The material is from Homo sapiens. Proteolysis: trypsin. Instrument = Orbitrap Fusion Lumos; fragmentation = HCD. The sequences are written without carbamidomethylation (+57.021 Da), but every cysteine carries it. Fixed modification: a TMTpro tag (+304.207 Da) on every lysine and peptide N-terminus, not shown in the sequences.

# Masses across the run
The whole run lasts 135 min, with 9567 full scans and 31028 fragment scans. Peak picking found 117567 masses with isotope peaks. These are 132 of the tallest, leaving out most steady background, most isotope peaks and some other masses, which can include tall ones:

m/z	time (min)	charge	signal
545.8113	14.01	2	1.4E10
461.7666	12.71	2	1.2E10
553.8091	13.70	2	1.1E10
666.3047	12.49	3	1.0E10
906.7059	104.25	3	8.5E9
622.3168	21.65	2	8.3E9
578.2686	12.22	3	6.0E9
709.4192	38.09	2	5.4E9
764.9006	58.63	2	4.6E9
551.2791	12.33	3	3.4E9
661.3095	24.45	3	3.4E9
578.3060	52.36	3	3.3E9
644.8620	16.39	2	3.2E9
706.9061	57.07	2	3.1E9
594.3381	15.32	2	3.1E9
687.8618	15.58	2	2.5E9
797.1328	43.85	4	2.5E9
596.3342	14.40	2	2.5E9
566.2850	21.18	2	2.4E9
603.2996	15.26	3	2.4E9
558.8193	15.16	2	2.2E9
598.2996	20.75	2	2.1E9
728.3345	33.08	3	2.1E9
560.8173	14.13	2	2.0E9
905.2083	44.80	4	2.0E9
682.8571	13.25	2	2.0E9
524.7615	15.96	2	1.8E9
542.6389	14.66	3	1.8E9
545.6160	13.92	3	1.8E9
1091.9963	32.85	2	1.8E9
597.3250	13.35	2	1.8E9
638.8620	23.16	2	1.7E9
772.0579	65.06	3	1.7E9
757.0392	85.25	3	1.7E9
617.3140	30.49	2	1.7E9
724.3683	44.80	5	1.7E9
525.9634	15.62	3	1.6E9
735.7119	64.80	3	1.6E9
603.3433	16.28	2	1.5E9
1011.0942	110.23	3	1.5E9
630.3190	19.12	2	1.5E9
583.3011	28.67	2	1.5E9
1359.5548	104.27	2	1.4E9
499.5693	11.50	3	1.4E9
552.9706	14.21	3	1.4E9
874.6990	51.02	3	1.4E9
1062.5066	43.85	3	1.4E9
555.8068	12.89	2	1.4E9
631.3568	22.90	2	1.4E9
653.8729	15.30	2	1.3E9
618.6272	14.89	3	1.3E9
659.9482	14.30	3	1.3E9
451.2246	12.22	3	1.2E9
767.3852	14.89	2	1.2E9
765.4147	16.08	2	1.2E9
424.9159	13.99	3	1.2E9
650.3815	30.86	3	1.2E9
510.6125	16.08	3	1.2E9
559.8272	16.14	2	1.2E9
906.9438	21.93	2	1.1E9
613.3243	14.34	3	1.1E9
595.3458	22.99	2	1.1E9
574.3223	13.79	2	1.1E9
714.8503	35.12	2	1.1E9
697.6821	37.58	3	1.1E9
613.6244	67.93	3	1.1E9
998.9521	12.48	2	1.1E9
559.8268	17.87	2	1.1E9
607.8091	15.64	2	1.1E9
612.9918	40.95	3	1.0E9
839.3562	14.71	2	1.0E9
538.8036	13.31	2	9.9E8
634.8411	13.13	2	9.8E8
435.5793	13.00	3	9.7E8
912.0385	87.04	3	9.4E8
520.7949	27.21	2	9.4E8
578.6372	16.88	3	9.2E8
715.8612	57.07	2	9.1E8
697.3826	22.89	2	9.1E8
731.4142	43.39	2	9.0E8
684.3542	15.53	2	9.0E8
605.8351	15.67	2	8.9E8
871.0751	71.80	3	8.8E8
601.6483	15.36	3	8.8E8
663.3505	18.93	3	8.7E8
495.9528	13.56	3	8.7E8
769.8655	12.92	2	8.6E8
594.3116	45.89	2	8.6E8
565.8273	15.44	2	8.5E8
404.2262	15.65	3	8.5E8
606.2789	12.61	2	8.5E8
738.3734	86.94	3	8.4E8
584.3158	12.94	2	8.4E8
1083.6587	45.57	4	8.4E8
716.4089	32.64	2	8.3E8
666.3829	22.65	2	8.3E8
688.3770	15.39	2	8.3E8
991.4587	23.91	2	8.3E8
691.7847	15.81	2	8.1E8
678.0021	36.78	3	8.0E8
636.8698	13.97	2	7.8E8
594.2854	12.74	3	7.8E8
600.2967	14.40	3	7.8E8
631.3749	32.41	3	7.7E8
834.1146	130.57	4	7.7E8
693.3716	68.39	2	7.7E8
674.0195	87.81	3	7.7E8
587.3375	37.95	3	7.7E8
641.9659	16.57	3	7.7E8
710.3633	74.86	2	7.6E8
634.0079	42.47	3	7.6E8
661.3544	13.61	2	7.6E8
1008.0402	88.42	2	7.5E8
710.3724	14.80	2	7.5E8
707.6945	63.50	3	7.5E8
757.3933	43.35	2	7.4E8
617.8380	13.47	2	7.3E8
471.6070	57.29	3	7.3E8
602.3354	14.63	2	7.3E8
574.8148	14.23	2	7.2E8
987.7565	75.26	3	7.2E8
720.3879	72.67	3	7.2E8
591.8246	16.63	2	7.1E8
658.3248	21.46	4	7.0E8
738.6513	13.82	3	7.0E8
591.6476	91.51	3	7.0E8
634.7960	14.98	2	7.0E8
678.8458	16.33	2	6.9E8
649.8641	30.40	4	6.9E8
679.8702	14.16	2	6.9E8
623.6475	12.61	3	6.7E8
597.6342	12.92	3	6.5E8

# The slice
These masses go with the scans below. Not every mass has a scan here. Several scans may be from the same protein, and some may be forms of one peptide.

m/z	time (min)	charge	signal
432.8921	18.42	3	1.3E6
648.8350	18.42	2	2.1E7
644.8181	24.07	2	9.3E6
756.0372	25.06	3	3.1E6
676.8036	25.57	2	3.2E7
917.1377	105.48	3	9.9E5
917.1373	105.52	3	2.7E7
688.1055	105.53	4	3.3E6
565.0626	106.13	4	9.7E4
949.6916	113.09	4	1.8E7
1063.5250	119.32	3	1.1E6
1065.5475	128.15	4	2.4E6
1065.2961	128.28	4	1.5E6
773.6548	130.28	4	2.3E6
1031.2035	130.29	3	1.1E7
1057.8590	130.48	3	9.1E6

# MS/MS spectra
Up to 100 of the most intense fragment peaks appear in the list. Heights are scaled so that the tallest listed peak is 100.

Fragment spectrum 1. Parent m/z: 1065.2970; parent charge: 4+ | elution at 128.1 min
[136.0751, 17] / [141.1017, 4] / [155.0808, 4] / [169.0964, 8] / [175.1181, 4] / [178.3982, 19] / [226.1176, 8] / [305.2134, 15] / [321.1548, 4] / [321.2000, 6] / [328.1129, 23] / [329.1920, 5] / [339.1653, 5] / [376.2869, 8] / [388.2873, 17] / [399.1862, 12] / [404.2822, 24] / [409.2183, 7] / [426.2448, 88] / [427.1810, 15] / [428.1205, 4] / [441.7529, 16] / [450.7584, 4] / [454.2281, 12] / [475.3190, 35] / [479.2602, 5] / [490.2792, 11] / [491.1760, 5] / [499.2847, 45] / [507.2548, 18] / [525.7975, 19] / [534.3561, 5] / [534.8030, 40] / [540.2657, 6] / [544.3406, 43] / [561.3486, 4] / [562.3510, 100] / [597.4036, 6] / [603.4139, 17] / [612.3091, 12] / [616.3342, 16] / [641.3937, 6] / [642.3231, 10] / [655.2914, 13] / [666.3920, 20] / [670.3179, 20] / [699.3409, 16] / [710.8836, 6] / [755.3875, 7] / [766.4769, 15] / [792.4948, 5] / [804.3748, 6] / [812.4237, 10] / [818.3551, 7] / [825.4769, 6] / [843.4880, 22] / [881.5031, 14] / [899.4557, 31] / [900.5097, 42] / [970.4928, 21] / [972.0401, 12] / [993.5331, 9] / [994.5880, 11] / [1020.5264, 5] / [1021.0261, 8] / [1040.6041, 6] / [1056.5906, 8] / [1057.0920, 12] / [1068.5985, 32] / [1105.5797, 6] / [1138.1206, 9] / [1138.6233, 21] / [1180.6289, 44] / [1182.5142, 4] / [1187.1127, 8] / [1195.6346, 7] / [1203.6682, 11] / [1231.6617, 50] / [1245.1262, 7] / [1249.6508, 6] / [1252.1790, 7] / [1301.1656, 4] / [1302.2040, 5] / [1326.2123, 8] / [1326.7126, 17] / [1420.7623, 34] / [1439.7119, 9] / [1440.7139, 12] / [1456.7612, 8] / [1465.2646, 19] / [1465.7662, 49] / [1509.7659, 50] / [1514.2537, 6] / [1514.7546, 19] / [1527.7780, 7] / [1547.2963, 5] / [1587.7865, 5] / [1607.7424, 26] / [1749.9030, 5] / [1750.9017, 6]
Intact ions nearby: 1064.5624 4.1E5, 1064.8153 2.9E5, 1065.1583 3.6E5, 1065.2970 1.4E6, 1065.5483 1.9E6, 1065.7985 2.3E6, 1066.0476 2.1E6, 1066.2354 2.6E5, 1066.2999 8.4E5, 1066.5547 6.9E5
Ranking:
- VASPPSGPAYPDDVLDYGLKPYS[Phospho]PLASLSGEPPGR, 0.99
From: Nuclear factor of activated T-cells, cytoplasmic 2 (NFATC2, Q13469)
Peaks accounted for: 562.35 = b3, 426.24 = y4, 1509.77 = y15-H3PO4, 1231.66 = b10, 1465.77 = y25-H3PO4++ M+1, 1180.63 = y12, 544.34 = b3-H2O, 900.51 = b7, 475.32 = b2, 1068.60 = b9, 899.46 = y9, 1607.74 = y15, 404.28 = b1, 328.11 = internal PDD, 843.49 = b6, 1138.62 = y19-H3PO4++ M+1, 970.49 = y10, 1514.75 = y25++ M+1, 1465.26 = y25-H3PO4++, 507.25 = internal PPSGPA, 1326.71 = b20++ M+1, 136.08 = imm. Y, 603.41 = internal GLK, 699.34 = y7, 305.21 = whole tag, 427.18 = internal PDDV, 766.48 = internal YGLK, 655.29 = internal PDDVLD, 1057.09 = y18-H3PO4++ M+1, 612.31 = y6, 1203.67 = a10, 812.42 = y8, 1138.12 = y19-H3PO4++, 1326.21 = b20++, 1187.11 = y19++, 1056.59 = y18-H3PO4++, 169.10 = internal PA, 1021.03 = y16++ M+1, 376.29 = a1, 226.12 = internal GPA, 1252.18 = y21-H3PO4++, 755.39 = y15-H3PO4++, 1195.63 = y20-H3PO4++, 409.22 = y4-NH3, 1514.25 = y25++, 1105.58 = y18++, 804.37 = y15++, 1249.65 = y13-H3PO4, 540.27 = internal PDDVL, 641.39 = b4-H2O, 1040.60 = a9, 825.48 = b6-H2O, 534.36 = a3, 1020.53 = y16++, 339.17 = internal PPSG, 491.18 = internal YPDD, 329.19 = y3, 1301.17 = y21++, 155.08 = internal GP, 428.12 = internal PYS[Phospho], 175.12 = y1, 141.10 = internal PA-CO

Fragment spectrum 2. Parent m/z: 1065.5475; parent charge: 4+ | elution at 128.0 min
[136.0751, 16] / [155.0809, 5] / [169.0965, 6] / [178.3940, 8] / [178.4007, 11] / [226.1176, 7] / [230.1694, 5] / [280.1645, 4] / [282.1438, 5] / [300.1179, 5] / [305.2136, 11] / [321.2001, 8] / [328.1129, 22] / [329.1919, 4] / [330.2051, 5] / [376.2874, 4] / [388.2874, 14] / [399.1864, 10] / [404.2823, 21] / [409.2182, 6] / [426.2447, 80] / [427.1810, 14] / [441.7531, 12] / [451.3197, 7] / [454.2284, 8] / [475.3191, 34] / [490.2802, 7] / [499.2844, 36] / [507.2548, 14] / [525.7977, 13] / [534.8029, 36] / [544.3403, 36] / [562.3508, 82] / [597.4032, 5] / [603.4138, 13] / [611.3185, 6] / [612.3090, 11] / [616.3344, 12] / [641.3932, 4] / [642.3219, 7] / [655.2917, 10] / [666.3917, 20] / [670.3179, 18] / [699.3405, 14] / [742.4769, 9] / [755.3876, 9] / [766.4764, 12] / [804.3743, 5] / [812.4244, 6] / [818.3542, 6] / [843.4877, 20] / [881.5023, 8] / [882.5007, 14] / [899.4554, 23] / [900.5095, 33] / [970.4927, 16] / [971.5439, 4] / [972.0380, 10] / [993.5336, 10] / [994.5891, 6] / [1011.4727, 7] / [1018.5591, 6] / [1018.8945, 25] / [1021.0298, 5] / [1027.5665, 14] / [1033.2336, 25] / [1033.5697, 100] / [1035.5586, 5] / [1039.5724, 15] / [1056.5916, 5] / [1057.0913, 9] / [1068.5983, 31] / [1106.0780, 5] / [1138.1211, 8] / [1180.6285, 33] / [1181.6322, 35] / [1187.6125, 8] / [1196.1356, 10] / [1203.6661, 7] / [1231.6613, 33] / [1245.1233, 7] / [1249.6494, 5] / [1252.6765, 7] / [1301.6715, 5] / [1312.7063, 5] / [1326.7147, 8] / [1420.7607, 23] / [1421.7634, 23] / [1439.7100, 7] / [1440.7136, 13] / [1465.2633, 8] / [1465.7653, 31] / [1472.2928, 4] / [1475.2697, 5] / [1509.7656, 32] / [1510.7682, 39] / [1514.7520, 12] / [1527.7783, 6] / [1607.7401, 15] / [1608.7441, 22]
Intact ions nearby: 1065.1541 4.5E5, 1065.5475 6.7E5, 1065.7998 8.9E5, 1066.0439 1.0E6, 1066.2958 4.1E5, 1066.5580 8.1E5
Ranking:
- VASPPSGPAYPDDVLDYGLKPYS[Phospho]PLASLSGEPPGR picked at isotope +1, 0.99
From: Nuclear factor of activated T-cells, cytoplasmic 2 (NFATC2, Q13469)
Peaks accounted for: 562.35 = b3, 426.24 = y4, 1510.77 = y15-H3PO4 M+1, 544.34 = b3-H2O, 1181.63 = y12 M+1, 475.32 = b2, 1180.63 = y12, 1231.66 = b10, 900.51 = b7, 1509.77 = y15-H3PO4, 1068.60 = b9, 1465.77 = y25-H3PO4++ M+1, 899.46 = y9, 1608.74 = y15 M+1, 328.11 = internal PDD, 404.28 = b1, 843.49 = b6, 136.08 = imm. Y, 970.49 = y10, 1607.74 = y15, 699.34 = y7, 882.50 = b7-H2O, 427.18 = internal PDDV, 507.25 = internal PPSGPA, 603.41 = internal GLK, 766.48 = internal YGLK, 612.31 = y6, 305.21 = whole tag, 655.29 = internal PDDVLD, 972.04 = y16-H3PO4++ M+1, 1057.09 = y18-H3PO4++ M+1, 755.39 = y15-H3PO4++, 1465.26 = y25-H3PO4++, 1138.12 = y19-H3PO4++, 1203.67 = a10, 226.12 = internal GPA, 409.22 = y4-NH3, 812.42 = y8, 169.10 = internal PA, 1056.59 = y18-H3PO4++, 1249.65 = y13-H3PO4, 282.14 = internal SPP, 155.08 = internal GP, 804.37 = y15++, 329.19 = y3, 641.39 = b4-H2O, 376.29 = a1, 971.54 = y16-H3PO4++

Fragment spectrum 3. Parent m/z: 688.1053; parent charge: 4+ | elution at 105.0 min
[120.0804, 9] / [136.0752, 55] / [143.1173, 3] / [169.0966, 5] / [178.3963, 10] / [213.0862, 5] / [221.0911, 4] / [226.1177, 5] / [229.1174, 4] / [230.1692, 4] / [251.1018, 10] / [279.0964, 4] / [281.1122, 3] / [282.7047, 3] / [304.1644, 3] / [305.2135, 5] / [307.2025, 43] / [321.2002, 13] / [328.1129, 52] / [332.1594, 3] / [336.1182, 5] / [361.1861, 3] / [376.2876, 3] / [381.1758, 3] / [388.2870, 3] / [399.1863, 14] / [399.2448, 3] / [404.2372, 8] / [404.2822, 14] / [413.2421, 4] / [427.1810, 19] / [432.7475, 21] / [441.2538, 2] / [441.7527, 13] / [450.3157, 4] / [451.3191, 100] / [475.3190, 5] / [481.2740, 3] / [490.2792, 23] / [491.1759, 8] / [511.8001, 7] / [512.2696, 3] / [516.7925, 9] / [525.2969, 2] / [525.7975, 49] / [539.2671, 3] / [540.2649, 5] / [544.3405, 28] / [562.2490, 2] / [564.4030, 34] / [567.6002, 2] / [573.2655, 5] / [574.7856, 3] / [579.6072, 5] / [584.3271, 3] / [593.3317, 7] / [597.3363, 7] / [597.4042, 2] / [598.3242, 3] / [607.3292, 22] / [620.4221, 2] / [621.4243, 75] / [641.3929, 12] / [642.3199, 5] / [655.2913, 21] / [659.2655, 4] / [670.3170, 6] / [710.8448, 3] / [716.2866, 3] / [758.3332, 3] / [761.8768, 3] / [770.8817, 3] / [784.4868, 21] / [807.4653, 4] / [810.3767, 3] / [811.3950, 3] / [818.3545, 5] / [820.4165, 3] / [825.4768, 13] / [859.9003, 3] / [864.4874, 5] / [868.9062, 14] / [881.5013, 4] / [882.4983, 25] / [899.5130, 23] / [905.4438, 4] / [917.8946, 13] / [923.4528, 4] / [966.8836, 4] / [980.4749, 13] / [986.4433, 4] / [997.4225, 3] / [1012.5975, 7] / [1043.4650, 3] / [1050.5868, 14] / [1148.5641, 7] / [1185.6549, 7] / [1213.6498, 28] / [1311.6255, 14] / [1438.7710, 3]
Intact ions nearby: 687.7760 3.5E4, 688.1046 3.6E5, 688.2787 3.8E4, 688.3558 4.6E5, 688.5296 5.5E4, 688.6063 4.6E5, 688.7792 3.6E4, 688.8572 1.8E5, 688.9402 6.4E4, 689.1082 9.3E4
Ranking:
- VAS[Phospho]PPSGPAYPDDVLDYGLK, 0.99
From: Nuclear factor of activated T-cells, cytoplasmic 2 (NFATC2, Q13469)
Peaks accounted for: 451.32 = y1, 621.42 = y3, 136.08 = imm. Y, 328.11 = internal PDD, 564.40 = y2, 544.34 = b3-H3PO4, 1213.65 = b10-H3PO4, 882.50 = b7-H3PO4, 899.51 = y5, 784.49 = y4, 655.29 = internal PDDVLD, 427.18 = internal PDDV, 1311.63 = b10, 1050.59 = b9-H3PO4, 404.28 = b1, 980.47 = b7, 825.48 = b6-H3PO4, 641.39 = b4-H3PO4, 251.10 = internal DY-CO, 491.18 = internal YPDD, 1012.60 = y6, 1148.56 = b9, 336.12 = internal DYG, 226.12 = internal GPA, 540.26 = internal PDDVL, 305.21 = whole tag, 213.09 = internal PD, 475.32 = b2, 642.32 = b3, 573.27 = internal PSGPAY, 169.10 = internal PA, 279.10 = internal DY, 905.44 = b6-H2O, 221.09 = internal YG, 659.27 = internal PAYPDD, 923.45 = b6, 229.12 = internal LD, 881.50 = y5-H2O, 332.16 = internal PAY, 1438.77 = y10, 282.70 = y2++, 376.29 = a1, 441.25 = y5-H2O++

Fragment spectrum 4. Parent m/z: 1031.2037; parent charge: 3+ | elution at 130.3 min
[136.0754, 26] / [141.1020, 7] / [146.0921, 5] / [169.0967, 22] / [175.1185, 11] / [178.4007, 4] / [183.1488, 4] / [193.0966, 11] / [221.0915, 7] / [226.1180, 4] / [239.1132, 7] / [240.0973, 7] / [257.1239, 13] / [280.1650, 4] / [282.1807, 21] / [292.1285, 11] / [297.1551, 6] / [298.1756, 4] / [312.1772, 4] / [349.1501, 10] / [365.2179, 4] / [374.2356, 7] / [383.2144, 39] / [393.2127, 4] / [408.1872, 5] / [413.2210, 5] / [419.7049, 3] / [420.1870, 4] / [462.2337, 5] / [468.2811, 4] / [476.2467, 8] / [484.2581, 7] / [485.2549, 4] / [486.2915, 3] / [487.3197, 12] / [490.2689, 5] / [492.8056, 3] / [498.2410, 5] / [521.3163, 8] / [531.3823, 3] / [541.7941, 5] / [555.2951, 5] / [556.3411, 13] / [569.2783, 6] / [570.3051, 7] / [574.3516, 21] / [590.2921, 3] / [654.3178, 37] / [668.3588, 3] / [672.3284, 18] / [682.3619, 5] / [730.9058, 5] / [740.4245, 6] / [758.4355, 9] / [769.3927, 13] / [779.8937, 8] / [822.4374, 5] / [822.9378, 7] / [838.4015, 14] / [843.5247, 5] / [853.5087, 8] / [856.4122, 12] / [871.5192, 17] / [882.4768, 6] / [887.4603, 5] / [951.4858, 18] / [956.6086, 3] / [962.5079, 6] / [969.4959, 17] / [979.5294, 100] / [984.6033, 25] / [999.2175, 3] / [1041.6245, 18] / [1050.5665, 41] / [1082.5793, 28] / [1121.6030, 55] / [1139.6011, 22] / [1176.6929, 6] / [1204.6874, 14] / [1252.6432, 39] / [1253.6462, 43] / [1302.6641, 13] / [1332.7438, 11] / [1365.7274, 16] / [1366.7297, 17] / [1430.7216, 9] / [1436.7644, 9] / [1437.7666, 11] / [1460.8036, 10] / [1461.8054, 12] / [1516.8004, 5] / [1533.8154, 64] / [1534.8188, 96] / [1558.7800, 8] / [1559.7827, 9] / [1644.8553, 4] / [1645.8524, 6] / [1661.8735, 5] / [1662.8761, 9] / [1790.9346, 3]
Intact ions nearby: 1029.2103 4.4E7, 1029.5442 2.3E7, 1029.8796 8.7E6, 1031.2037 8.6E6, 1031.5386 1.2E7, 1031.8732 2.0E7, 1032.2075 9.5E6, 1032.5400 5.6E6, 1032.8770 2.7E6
Ranking:
- S[Phospho]LSPSLLGYQQPALMAAPLSLADAHR, 0.98
From: Nuclear factor of activated T-cells, cytoplasmic 2 (NFATC2, Q13469)
Peaks accounted for: 979.53 = y9, 1534.82 = y15 M+1, 1533.82 = y15, 1121.60 = y11, 1253.65 = y12 M+1, 1050.57 = y10, 383.21 = y3, 1252.64 = y12, 654.32 = b3-H2O, 1082.58 = b7, 136.08 = imm. Y, 984.60 = b7-H3PO4, 169.10 = internal PA, 1139.60 = b8, 282.18 = internal PAL, 574.35 = b3-H3PO4, 1041.62 = b8-H3PO4, 951.49 = b6-H2O, 672.33 = b3, 969.50 = b6, 871.52 = b6-H3PO4, 1366.73 = y13 M+1, 1365.73 = y13, 838.40 = b5-H2O, 1204.69 = b9-H3PO4, 1302.66 = b9, 257.12 = internal QQ, 487.32 = b2-H3PO4, 1461.81 = b11-H3PO4 M+1, 856.41 = b5, 292.13 = internal YQ, 1437.77 = y14 M+1, 193.10 = internal GY-CO, 175.12 = y1, 1332.74 = b10-H3PO4, 1460.80 = b11-H3PO4, 349.15 = internal GYQ, 758.44 = b5-H3PO4, 1559.78 = b11 M+1, 1436.76 = y14, 1430.72 = b10, 1662.88 = y16 M+1, 1558.78 = b11, 484.26 = internal PALMA, 822.94 = y16-H2O++ M+1, 141.10 = internal PA-CO, 221.09 = internal GY, 569.28 = y5, 962.51 = y9-NH3, 882.48 = y8, 1645.85 = y16-NH3 M+1, 297.16 = internal QPA, 822.44 = y16-H2O++, 555.30 = internal PALMAA, 490.27 = y9++, 682.36 = y6, 1661.87 = y16, 498.24 = y4, 413.22 = internal PALM, 462.23 = internal LGYQ, 1516.80 = y15-NH3, 312.18 = y2, 1644.86 = y16-NH3, 280.17 = internal LSP-H2O, 298.18 = internal LSP, 468.28 = internal PSLLG, 420.19 = internal YQQ, 226.12 = internal QP

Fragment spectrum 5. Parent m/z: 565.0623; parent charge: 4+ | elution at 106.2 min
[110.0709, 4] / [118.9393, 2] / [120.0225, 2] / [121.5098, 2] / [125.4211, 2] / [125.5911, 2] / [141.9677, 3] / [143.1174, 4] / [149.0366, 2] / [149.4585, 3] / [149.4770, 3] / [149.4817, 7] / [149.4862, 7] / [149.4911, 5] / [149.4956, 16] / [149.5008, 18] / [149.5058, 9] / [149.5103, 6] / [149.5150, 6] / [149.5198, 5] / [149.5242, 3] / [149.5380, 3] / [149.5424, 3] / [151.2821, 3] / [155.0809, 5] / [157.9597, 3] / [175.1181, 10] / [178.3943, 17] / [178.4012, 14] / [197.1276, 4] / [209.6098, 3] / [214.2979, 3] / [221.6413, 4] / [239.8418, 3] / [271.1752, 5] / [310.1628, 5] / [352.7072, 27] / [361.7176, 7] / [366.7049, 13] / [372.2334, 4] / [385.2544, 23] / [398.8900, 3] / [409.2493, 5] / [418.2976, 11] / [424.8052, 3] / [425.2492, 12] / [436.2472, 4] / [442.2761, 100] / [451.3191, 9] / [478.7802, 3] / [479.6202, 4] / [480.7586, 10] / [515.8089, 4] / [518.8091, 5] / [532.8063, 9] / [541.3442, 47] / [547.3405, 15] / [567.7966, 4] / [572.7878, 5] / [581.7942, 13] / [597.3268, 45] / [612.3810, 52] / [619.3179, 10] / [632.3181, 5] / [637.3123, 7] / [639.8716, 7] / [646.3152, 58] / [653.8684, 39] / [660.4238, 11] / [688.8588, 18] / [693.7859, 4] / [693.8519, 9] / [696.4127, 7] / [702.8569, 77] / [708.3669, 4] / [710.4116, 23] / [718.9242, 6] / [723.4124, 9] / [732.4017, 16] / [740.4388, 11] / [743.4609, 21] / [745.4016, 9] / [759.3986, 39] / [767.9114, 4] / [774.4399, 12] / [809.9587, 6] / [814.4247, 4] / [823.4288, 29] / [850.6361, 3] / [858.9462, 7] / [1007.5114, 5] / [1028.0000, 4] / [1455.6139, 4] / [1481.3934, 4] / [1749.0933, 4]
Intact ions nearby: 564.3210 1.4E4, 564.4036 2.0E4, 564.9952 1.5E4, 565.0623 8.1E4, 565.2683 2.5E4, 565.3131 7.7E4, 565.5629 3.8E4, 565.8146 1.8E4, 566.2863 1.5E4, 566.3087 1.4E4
Ranking:
- IEIT[Phospho]PSHELIQAVGPLR, 0.98
From: Nuclear factor of activated T-cells, cytoplasmic 2 (NFATC2, Q13469)
Peaks accounted for: 442.28 = y4, 702.86 = b9++, 646.32 = b8++, 612.38 = y6, 541.34 = y5, 597.33 = b8-H3PO4++, 653.87 = b9-H3PO4++, 759.40 = b10++, 823.43 = b11++, 385.25 = y3, 710.41 = b10-H3PO4++, 743.46 = b4-H3PO4, 547.34 = b2, 581.79 = b7++, 425.25 = y4-NH3, 774.44 = b11-H3PO4++, 660.42 = b3, 740.44 = y7, 418.30 = b1, 175.12 = y1, 693.85 = b9-H2O++, 723.41 = y7-NH3, 532.81 = b7-H3PO4++, 858.95 = b12++, 637.31 = b8-H2O++, 809.96 = b12-H3PO4++, 1007.51 = b6-H2O, 155.08 = internal GP, 271.18 = y5++, 572.79 = b7-H2O++, 814.42 = b11-H2O++, 221.64 = y4++, 110.07 = imm. H

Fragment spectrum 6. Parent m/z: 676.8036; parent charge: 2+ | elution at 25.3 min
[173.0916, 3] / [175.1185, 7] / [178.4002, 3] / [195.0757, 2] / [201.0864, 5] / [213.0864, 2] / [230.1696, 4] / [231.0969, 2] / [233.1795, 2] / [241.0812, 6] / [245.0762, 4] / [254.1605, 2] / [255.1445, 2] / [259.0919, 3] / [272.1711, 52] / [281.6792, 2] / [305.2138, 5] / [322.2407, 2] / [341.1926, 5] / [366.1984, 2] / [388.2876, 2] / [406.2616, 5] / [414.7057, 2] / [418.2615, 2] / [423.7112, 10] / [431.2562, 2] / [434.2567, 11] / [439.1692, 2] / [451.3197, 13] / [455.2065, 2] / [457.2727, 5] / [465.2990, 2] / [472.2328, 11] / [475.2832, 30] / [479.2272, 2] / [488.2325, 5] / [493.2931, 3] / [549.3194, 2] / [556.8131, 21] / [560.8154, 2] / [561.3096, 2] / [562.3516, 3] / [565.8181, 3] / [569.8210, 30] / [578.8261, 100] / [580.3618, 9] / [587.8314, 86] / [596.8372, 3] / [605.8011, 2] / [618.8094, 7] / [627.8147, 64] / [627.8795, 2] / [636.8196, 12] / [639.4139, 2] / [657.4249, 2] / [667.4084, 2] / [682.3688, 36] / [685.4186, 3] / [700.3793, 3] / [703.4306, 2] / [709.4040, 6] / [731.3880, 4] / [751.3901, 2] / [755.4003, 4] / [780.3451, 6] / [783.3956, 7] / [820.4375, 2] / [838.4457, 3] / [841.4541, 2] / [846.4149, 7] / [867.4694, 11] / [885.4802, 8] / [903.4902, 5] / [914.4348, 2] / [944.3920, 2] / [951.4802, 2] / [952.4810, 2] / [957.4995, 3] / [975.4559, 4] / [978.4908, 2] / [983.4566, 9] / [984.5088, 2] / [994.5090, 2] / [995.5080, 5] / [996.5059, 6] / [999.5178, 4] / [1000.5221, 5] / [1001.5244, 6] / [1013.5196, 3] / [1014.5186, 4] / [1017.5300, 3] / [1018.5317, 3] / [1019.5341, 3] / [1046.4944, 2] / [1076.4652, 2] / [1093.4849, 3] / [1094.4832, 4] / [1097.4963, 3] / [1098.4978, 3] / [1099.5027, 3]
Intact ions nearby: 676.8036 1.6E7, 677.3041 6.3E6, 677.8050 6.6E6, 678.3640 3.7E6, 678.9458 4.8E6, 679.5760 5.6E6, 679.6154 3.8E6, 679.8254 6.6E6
Ranking:
- TS[Phospho]PIMS[Phospho]PR, 0.99
From: Nuclear factor of activated T-cells, cytoplasmic 2 (NFATC2, Q13469)
Peaks accounted for: 627.81 = prec-H3PO4++, 272.17 = y2, 682.37 = y6-H3PO4, 475.28 = b2-H3PO4, 472.23 = y4-H3PO4, 983.46 = b6-H3PO4, 783.40 = b4, 175.12 = y1, 780.35 = y6, 305.21 = whole tag, 406.26 = b1, 341.19 = y3-H3PO4, 755.40 = a4, 685.42 = b4-H3PO4, 255.14 = y2-NH3, 439.17 = y3, 914.43 = b5, 254.16 = y2-H2O

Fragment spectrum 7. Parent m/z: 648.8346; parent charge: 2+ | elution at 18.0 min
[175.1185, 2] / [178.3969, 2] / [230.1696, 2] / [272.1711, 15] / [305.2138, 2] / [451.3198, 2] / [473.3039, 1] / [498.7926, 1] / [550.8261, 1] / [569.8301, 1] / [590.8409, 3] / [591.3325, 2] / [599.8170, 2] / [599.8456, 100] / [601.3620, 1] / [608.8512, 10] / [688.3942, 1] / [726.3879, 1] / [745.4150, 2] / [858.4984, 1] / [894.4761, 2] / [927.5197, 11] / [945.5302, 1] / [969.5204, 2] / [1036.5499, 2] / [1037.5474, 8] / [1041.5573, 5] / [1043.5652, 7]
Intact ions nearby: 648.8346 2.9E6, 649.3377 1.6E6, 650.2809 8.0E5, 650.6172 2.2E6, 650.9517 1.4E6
Ranking:
- PAGASGLS[Phospho]PR, 0.99
From: Nuclear factor of activated T-cells, cytoplasmic 2 (NFATC2, Q13469)
Peaks accounted for: 599.85 = prec-H3PO4++, 272.17 = y2, 927.52 = b8-H3PO4, 305.21 = whole tag, 175.12 = y1, 745.42 = b6, 601.36 = b4, 473.30 = b2, 858.50 = b7, 688.39 = b5, 726.39 = y8-H3PO4

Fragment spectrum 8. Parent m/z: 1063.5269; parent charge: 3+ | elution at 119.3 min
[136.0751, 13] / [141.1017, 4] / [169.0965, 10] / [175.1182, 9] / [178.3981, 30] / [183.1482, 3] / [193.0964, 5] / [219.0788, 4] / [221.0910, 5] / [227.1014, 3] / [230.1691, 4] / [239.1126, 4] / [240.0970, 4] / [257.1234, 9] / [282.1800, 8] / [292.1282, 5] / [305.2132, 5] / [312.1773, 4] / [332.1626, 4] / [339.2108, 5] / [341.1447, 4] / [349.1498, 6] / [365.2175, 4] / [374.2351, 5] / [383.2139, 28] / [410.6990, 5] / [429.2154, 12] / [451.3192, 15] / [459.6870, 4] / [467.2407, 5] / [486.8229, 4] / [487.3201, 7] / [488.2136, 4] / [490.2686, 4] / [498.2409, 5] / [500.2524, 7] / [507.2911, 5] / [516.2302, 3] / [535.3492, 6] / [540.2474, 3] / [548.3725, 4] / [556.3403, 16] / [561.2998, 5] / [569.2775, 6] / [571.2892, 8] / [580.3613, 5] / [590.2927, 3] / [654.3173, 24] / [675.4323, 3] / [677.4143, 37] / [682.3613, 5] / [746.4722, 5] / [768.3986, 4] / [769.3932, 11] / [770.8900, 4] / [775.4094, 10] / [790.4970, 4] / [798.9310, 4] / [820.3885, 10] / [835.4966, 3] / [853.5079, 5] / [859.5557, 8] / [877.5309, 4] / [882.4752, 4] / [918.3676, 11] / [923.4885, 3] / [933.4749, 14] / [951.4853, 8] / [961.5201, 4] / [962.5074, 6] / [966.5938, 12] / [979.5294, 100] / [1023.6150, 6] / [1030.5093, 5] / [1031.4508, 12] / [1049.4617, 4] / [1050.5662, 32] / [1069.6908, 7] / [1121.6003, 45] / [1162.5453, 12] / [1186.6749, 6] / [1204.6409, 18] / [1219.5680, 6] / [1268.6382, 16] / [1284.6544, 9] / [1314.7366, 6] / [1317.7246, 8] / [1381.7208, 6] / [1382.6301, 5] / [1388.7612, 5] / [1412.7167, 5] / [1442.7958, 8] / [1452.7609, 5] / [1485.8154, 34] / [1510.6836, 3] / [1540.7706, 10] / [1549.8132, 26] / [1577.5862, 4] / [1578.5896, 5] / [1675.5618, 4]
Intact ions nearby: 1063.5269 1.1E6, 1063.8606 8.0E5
Ranking:
- S[Phospho]LS[Phospho]PSLLGYQQPALM[Oxidation]AAPLSLADAHR picked at isotope +1, 0.99
From: Nuclear factor of activated T-cells, cytoplasmic 2 (NFATC2, Q13469)
Peaks accounted for: 979.53 = y9, 1121.60 = y11, 1485.82 = y15-CH4SO, 1050.57 = y10, 383.21 = y3, 1549.81 = y15, 654.32 = b3-H3PO4, 1204.64 = y12-CH4SO, 1268.64 = y12, 136.08 = imm. Y, 1162.55 = b7, 429.22 = internal PALM[Oxidation], 1031.45 = b6-H2O, 918.37 = b5-H2O, 769.39 = y7, 169.10 = internal PA, 775.41 = y15++, 1540.77 = b11-H3PO4, 175.12 = y1, 257.12 = internal QQ, 1284.65 = b9-H3PO4, 571.29 = internal PALM[Oxidation]AA, 1317.72 = y13-CH4SO, 951.49 = b6-H3PO4, 282.18 = internal PAL, 500.25 = internal PALM[Oxidation]A, 487.32 = b2-H3PO4, 962.51 = y9-NH3, 569.28 = y5, 349.15 = internal GYQ, 1381.72 = y13, 1219.57 = b8, 1412.72 = b10-H3PO4, 193.10 = internal GY-CO, 561.30 = y11++, 498.24 = y4, 221.09 = internal GY, 292.13 = internal YQ, 305.21 = whole tag, 1452.76 = y14, 1382.63 = b9, 682.36 = y6, 1388.76 = y14-CH4SO, 219.08 = internal M[Oxidation]A, 490.27 = y9++, 1049.46 = b6, 141.10 = internal PA-CO, 882.48 = y8, 312.18 = y2, 332.16 = internal ALM[Oxidation], 961.52 = y9-H2O, 1510.68 = b10

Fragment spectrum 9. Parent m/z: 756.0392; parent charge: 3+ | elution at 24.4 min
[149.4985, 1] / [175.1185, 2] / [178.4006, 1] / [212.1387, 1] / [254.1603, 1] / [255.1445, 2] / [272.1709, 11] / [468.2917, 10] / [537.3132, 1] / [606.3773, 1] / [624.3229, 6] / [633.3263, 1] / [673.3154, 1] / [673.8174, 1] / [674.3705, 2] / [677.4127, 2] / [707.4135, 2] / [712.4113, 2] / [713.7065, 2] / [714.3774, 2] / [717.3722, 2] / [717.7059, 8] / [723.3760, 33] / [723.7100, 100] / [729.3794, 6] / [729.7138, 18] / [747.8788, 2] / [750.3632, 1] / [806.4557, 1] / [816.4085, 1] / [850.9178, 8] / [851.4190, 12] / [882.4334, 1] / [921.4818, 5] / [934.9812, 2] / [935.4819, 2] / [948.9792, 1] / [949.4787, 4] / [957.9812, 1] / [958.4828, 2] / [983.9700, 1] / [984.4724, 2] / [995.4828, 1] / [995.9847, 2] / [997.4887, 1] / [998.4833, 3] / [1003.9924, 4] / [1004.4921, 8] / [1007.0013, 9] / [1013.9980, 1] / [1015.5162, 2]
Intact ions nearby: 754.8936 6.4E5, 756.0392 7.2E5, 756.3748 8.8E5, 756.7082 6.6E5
Ranking:
- TSLAEDSCLGRHS[Phospho]PVPR, 0.99
From: Nuclear factor of activated T-cells, cytoplasmic 2 (NFATC2, Q13469)
Peaks accounted for: 723.38 = prec-H3PO4+++, 851.42 = b13-H3PO4++ M+1, 272.17 = y2, 468.29 = y4, 850.92 = b13-H3PO4++, 624.32 = y11-H3PO4++, 921.48 = b6, 175.12 = y1, 255.14 = y2-NH3, 674.37 = y6-H3PO4, 677.41 = b4, 747.88 = b11++, 606.38 = b3, 948.98 = b15-H3PO4++, 673.82 = y11++ M+1, 254.16 = y2-H2O, 537.31 = y5-H3PO4, 750.36 = prec-NH3+++, 816.41 = b12++, 806.46 = b5, 673.32 = y11++

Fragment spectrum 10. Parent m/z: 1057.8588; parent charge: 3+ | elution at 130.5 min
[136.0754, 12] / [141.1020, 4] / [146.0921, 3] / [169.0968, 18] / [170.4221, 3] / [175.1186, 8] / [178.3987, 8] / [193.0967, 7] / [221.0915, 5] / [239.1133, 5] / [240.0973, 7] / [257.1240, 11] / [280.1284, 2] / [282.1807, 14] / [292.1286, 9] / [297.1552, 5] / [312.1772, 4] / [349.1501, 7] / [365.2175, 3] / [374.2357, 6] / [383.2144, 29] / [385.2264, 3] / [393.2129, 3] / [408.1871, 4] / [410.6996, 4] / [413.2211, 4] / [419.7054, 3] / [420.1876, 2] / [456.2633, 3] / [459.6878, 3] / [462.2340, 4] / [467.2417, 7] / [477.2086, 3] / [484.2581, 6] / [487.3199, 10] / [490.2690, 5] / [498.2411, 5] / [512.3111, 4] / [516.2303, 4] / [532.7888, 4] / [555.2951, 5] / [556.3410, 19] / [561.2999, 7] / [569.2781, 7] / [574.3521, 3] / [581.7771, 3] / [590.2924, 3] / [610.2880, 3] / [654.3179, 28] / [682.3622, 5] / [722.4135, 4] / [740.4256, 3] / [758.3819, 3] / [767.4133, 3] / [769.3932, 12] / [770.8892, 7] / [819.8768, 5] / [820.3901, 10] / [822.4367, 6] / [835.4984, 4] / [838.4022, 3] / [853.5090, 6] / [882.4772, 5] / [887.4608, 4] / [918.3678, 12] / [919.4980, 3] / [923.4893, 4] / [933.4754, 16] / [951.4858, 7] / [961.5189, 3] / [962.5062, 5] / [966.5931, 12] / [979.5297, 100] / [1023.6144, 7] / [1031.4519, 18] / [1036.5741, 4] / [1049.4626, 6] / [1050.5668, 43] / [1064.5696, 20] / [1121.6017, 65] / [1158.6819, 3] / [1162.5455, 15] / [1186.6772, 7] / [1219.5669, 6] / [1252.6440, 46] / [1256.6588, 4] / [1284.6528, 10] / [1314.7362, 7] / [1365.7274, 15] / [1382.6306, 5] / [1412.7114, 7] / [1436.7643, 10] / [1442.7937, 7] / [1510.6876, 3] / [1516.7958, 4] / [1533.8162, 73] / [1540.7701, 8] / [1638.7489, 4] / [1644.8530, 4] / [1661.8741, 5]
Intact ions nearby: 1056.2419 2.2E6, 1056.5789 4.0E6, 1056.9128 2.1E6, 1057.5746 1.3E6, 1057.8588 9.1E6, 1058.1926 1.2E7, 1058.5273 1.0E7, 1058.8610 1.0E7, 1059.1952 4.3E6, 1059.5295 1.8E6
Against scan 4, the neutral mass is about 79.97 Da heavier. The peaks in common include scan 4's y9++, y10, y11, y12, y13, y14, y15 and y16. Shifted by that mass: scan 4's b6 to 1049.46, b7 to 1162.55, b8 to 1219.57, b9 to 1382.63, b10 to 1510.69.
Ranking:
- S[Phospho]LS[Phospho]PSLLGYQQPALMAAPLSLADAHR, 0.99
From: Nuclear factor of activated T-cells, cytoplasmic 2 (NFATC2, Q13469)
Peaks accounted for: 979.53 = y9, 1533.82 = y15, 1121.60 = y11, 1252.64 = y12, 1050.57 = y10, 383.21 = y3, 654.32 = b3-H3PO4, 1064.57 = b7-H3PO4, 169.10 = internal PA, 1031.45 = b6-H2O, 1365.73 = y13, 1162.55 = b7, 282.18 = internal PAL, 136.08 = imm. Y, 918.37 = b5-H2O, 769.39 = y7, 257.12 = internal QQ, 487.32 = b2-H3PO4, 1284.65 = b9-H3PO4, 1436.76 = y14, 292.13 = internal YQ, 1540.77 = b11-H3PO4, 175.12 = y1, 1412.71 = b10-H3PO4, 561.30 = y11++, 951.49 = b6-H3PO4, 569.28 = y5, 349.15 = internal GYQ, 193.10 = internal GY-CO, 484.26 = internal PALMA, 822.44 = y16-H2O++, 1219.57 = b8, 1049.46 = b6, 882.48 = y8, 1661.87 = y16, 1382.63 = b9, 682.36 = y6, 962.51 = y9-NH3, 221.09 = internal GY, 555.30 = internal PALMAA, 498.24 = y4, 490.27 = y9++, 297.16 = internal QPA, 141.10 = internal PA-CO, 1516.80 = y15-NH3, 462.23 = internal LGYQ, 413.22 = internal PALM, 312.18 = y2, 1638.75 = b11, 1644.85 = y16-NH3, 477.21 = internal GYQQ, 838.40 = b5-H3PO4, 767.41 = y15++, 1510.69 = b10, 961.52 = y9-H2O, 420.19 = internal YQQ

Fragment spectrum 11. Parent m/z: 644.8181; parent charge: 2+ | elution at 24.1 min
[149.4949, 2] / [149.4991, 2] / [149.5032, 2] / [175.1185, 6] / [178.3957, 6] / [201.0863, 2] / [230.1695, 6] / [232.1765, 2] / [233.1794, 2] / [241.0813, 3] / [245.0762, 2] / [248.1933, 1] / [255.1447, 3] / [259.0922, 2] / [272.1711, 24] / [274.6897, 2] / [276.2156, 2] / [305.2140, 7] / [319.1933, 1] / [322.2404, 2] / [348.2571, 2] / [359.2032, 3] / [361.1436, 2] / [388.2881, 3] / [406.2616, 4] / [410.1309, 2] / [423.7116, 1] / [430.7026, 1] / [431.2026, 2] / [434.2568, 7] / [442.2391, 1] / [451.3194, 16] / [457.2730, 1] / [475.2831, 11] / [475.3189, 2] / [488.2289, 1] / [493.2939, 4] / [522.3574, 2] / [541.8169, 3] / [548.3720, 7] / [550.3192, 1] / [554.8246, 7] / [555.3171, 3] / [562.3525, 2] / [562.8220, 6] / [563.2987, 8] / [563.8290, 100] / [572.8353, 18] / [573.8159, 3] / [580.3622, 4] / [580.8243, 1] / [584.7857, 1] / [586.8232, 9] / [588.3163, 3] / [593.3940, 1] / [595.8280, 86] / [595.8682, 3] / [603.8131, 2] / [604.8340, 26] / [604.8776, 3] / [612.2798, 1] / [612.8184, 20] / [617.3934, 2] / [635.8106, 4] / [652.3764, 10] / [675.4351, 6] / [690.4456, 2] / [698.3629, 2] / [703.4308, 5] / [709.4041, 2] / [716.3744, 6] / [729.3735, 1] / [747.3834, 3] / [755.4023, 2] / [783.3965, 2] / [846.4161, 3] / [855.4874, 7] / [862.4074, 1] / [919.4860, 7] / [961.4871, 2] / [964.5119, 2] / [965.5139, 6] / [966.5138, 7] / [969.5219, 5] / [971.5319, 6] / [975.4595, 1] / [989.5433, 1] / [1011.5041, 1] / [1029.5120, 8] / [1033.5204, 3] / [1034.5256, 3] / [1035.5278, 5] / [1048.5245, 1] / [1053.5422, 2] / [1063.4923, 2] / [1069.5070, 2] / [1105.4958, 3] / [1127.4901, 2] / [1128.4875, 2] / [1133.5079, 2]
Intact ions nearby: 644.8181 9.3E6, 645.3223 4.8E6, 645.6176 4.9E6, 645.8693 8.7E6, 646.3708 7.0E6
Ranking:
- TS[Phospho]PIM[Oxidation]SPR, 0.50
- TSPIM[Oxidation]S[Phospho]PR, 0.50
These differ only in where the modification sits.
From: Nuclear factor of activated T-cells, cytoplasmic 2 (NFATC2, Q13469)
Peaks accounted for (top candidate): 595.83 = prec-H3PO4++, 272.17 = y2, 612.82 = prec-CH4SO++, 475.28 = b2-H3PO4, 652.38 = y6-CH4SO, 919.49 = b6-H3PO4, 305.21 = whole tag, 716.37 = y6, 175.12 = y1, 406.26 = b1, 635.81 = prec-H2O++, 255.14 = y2-NH3, 359.20 = y3, 698.36 = y6-H2O, 755.40 = a4, 783.40 = b4, 488.23 = y4-H2O, 442.24 = y4-CH4SO

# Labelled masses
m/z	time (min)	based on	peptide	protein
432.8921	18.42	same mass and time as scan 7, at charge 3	PAGASGLS[Phospho]PR	NFATC2
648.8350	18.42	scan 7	PAGASGLS[Phospho]PR	NFATC2
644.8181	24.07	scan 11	TS[Phospho]PIM[Oxidation]SPR (site uncertain)	NFATC2
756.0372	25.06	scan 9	TSLAEDSCLGRHS[Phospho]PVPR	NFATC2
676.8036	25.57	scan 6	TS[Phospho]PIMS[Phospho]PR	NFATC2
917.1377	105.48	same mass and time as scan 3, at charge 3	VAS[Phospho]PPSGPAYPDDVLDYGLK	NFATC2
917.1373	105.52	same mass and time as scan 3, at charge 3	VAS[Phospho]PPSGPAYPDDVLDYGLK	NFATC2
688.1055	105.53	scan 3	VAS[Phospho]PPSGPAYPDDVLDYGLK	NFATC2
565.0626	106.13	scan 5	IEIT[Phospho]PSHELIQAVGPLR	NFATC2
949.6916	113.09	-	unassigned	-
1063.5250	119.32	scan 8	S[Phospho]LS[Phospho]PSLLGYQQPALM[Oxidation]AAPLSLADAHR picked at isotope +1	NFATC2
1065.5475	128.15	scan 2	VASPPSGPAYPDDVLDYGLKPYS[Phospho]PLASLSGEPPGR picked at isotope +1	NFATC2
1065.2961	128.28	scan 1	VASPPSGPAYPDDVLDYGLKPYS[Phospho]PLASLSGEPPGR	NFATC2
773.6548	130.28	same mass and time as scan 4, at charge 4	S[Phospho]LSPSLLGYQQPALMAAPLSLADAHR	NFATC2
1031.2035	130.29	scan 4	S[Phospho]LSPSLLGYQQPALMAAPLSLADAHR	NFATC2
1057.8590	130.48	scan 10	S[Phospho]LS[Phospho]PSLLGYQQPALMAAPLSLADAHR	NFATC2

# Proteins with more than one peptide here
- Scans 1, 2, 3, 4, 5, 6, 7, 8, 9, 10 and 11: 7 peptides of Nuclear factor of activated T-cells, cytoplasmic 2 (NFATC2, Q13469). These scans cover residues 51-85, 103-129, 216-240 and 757-782 of its 925 residues.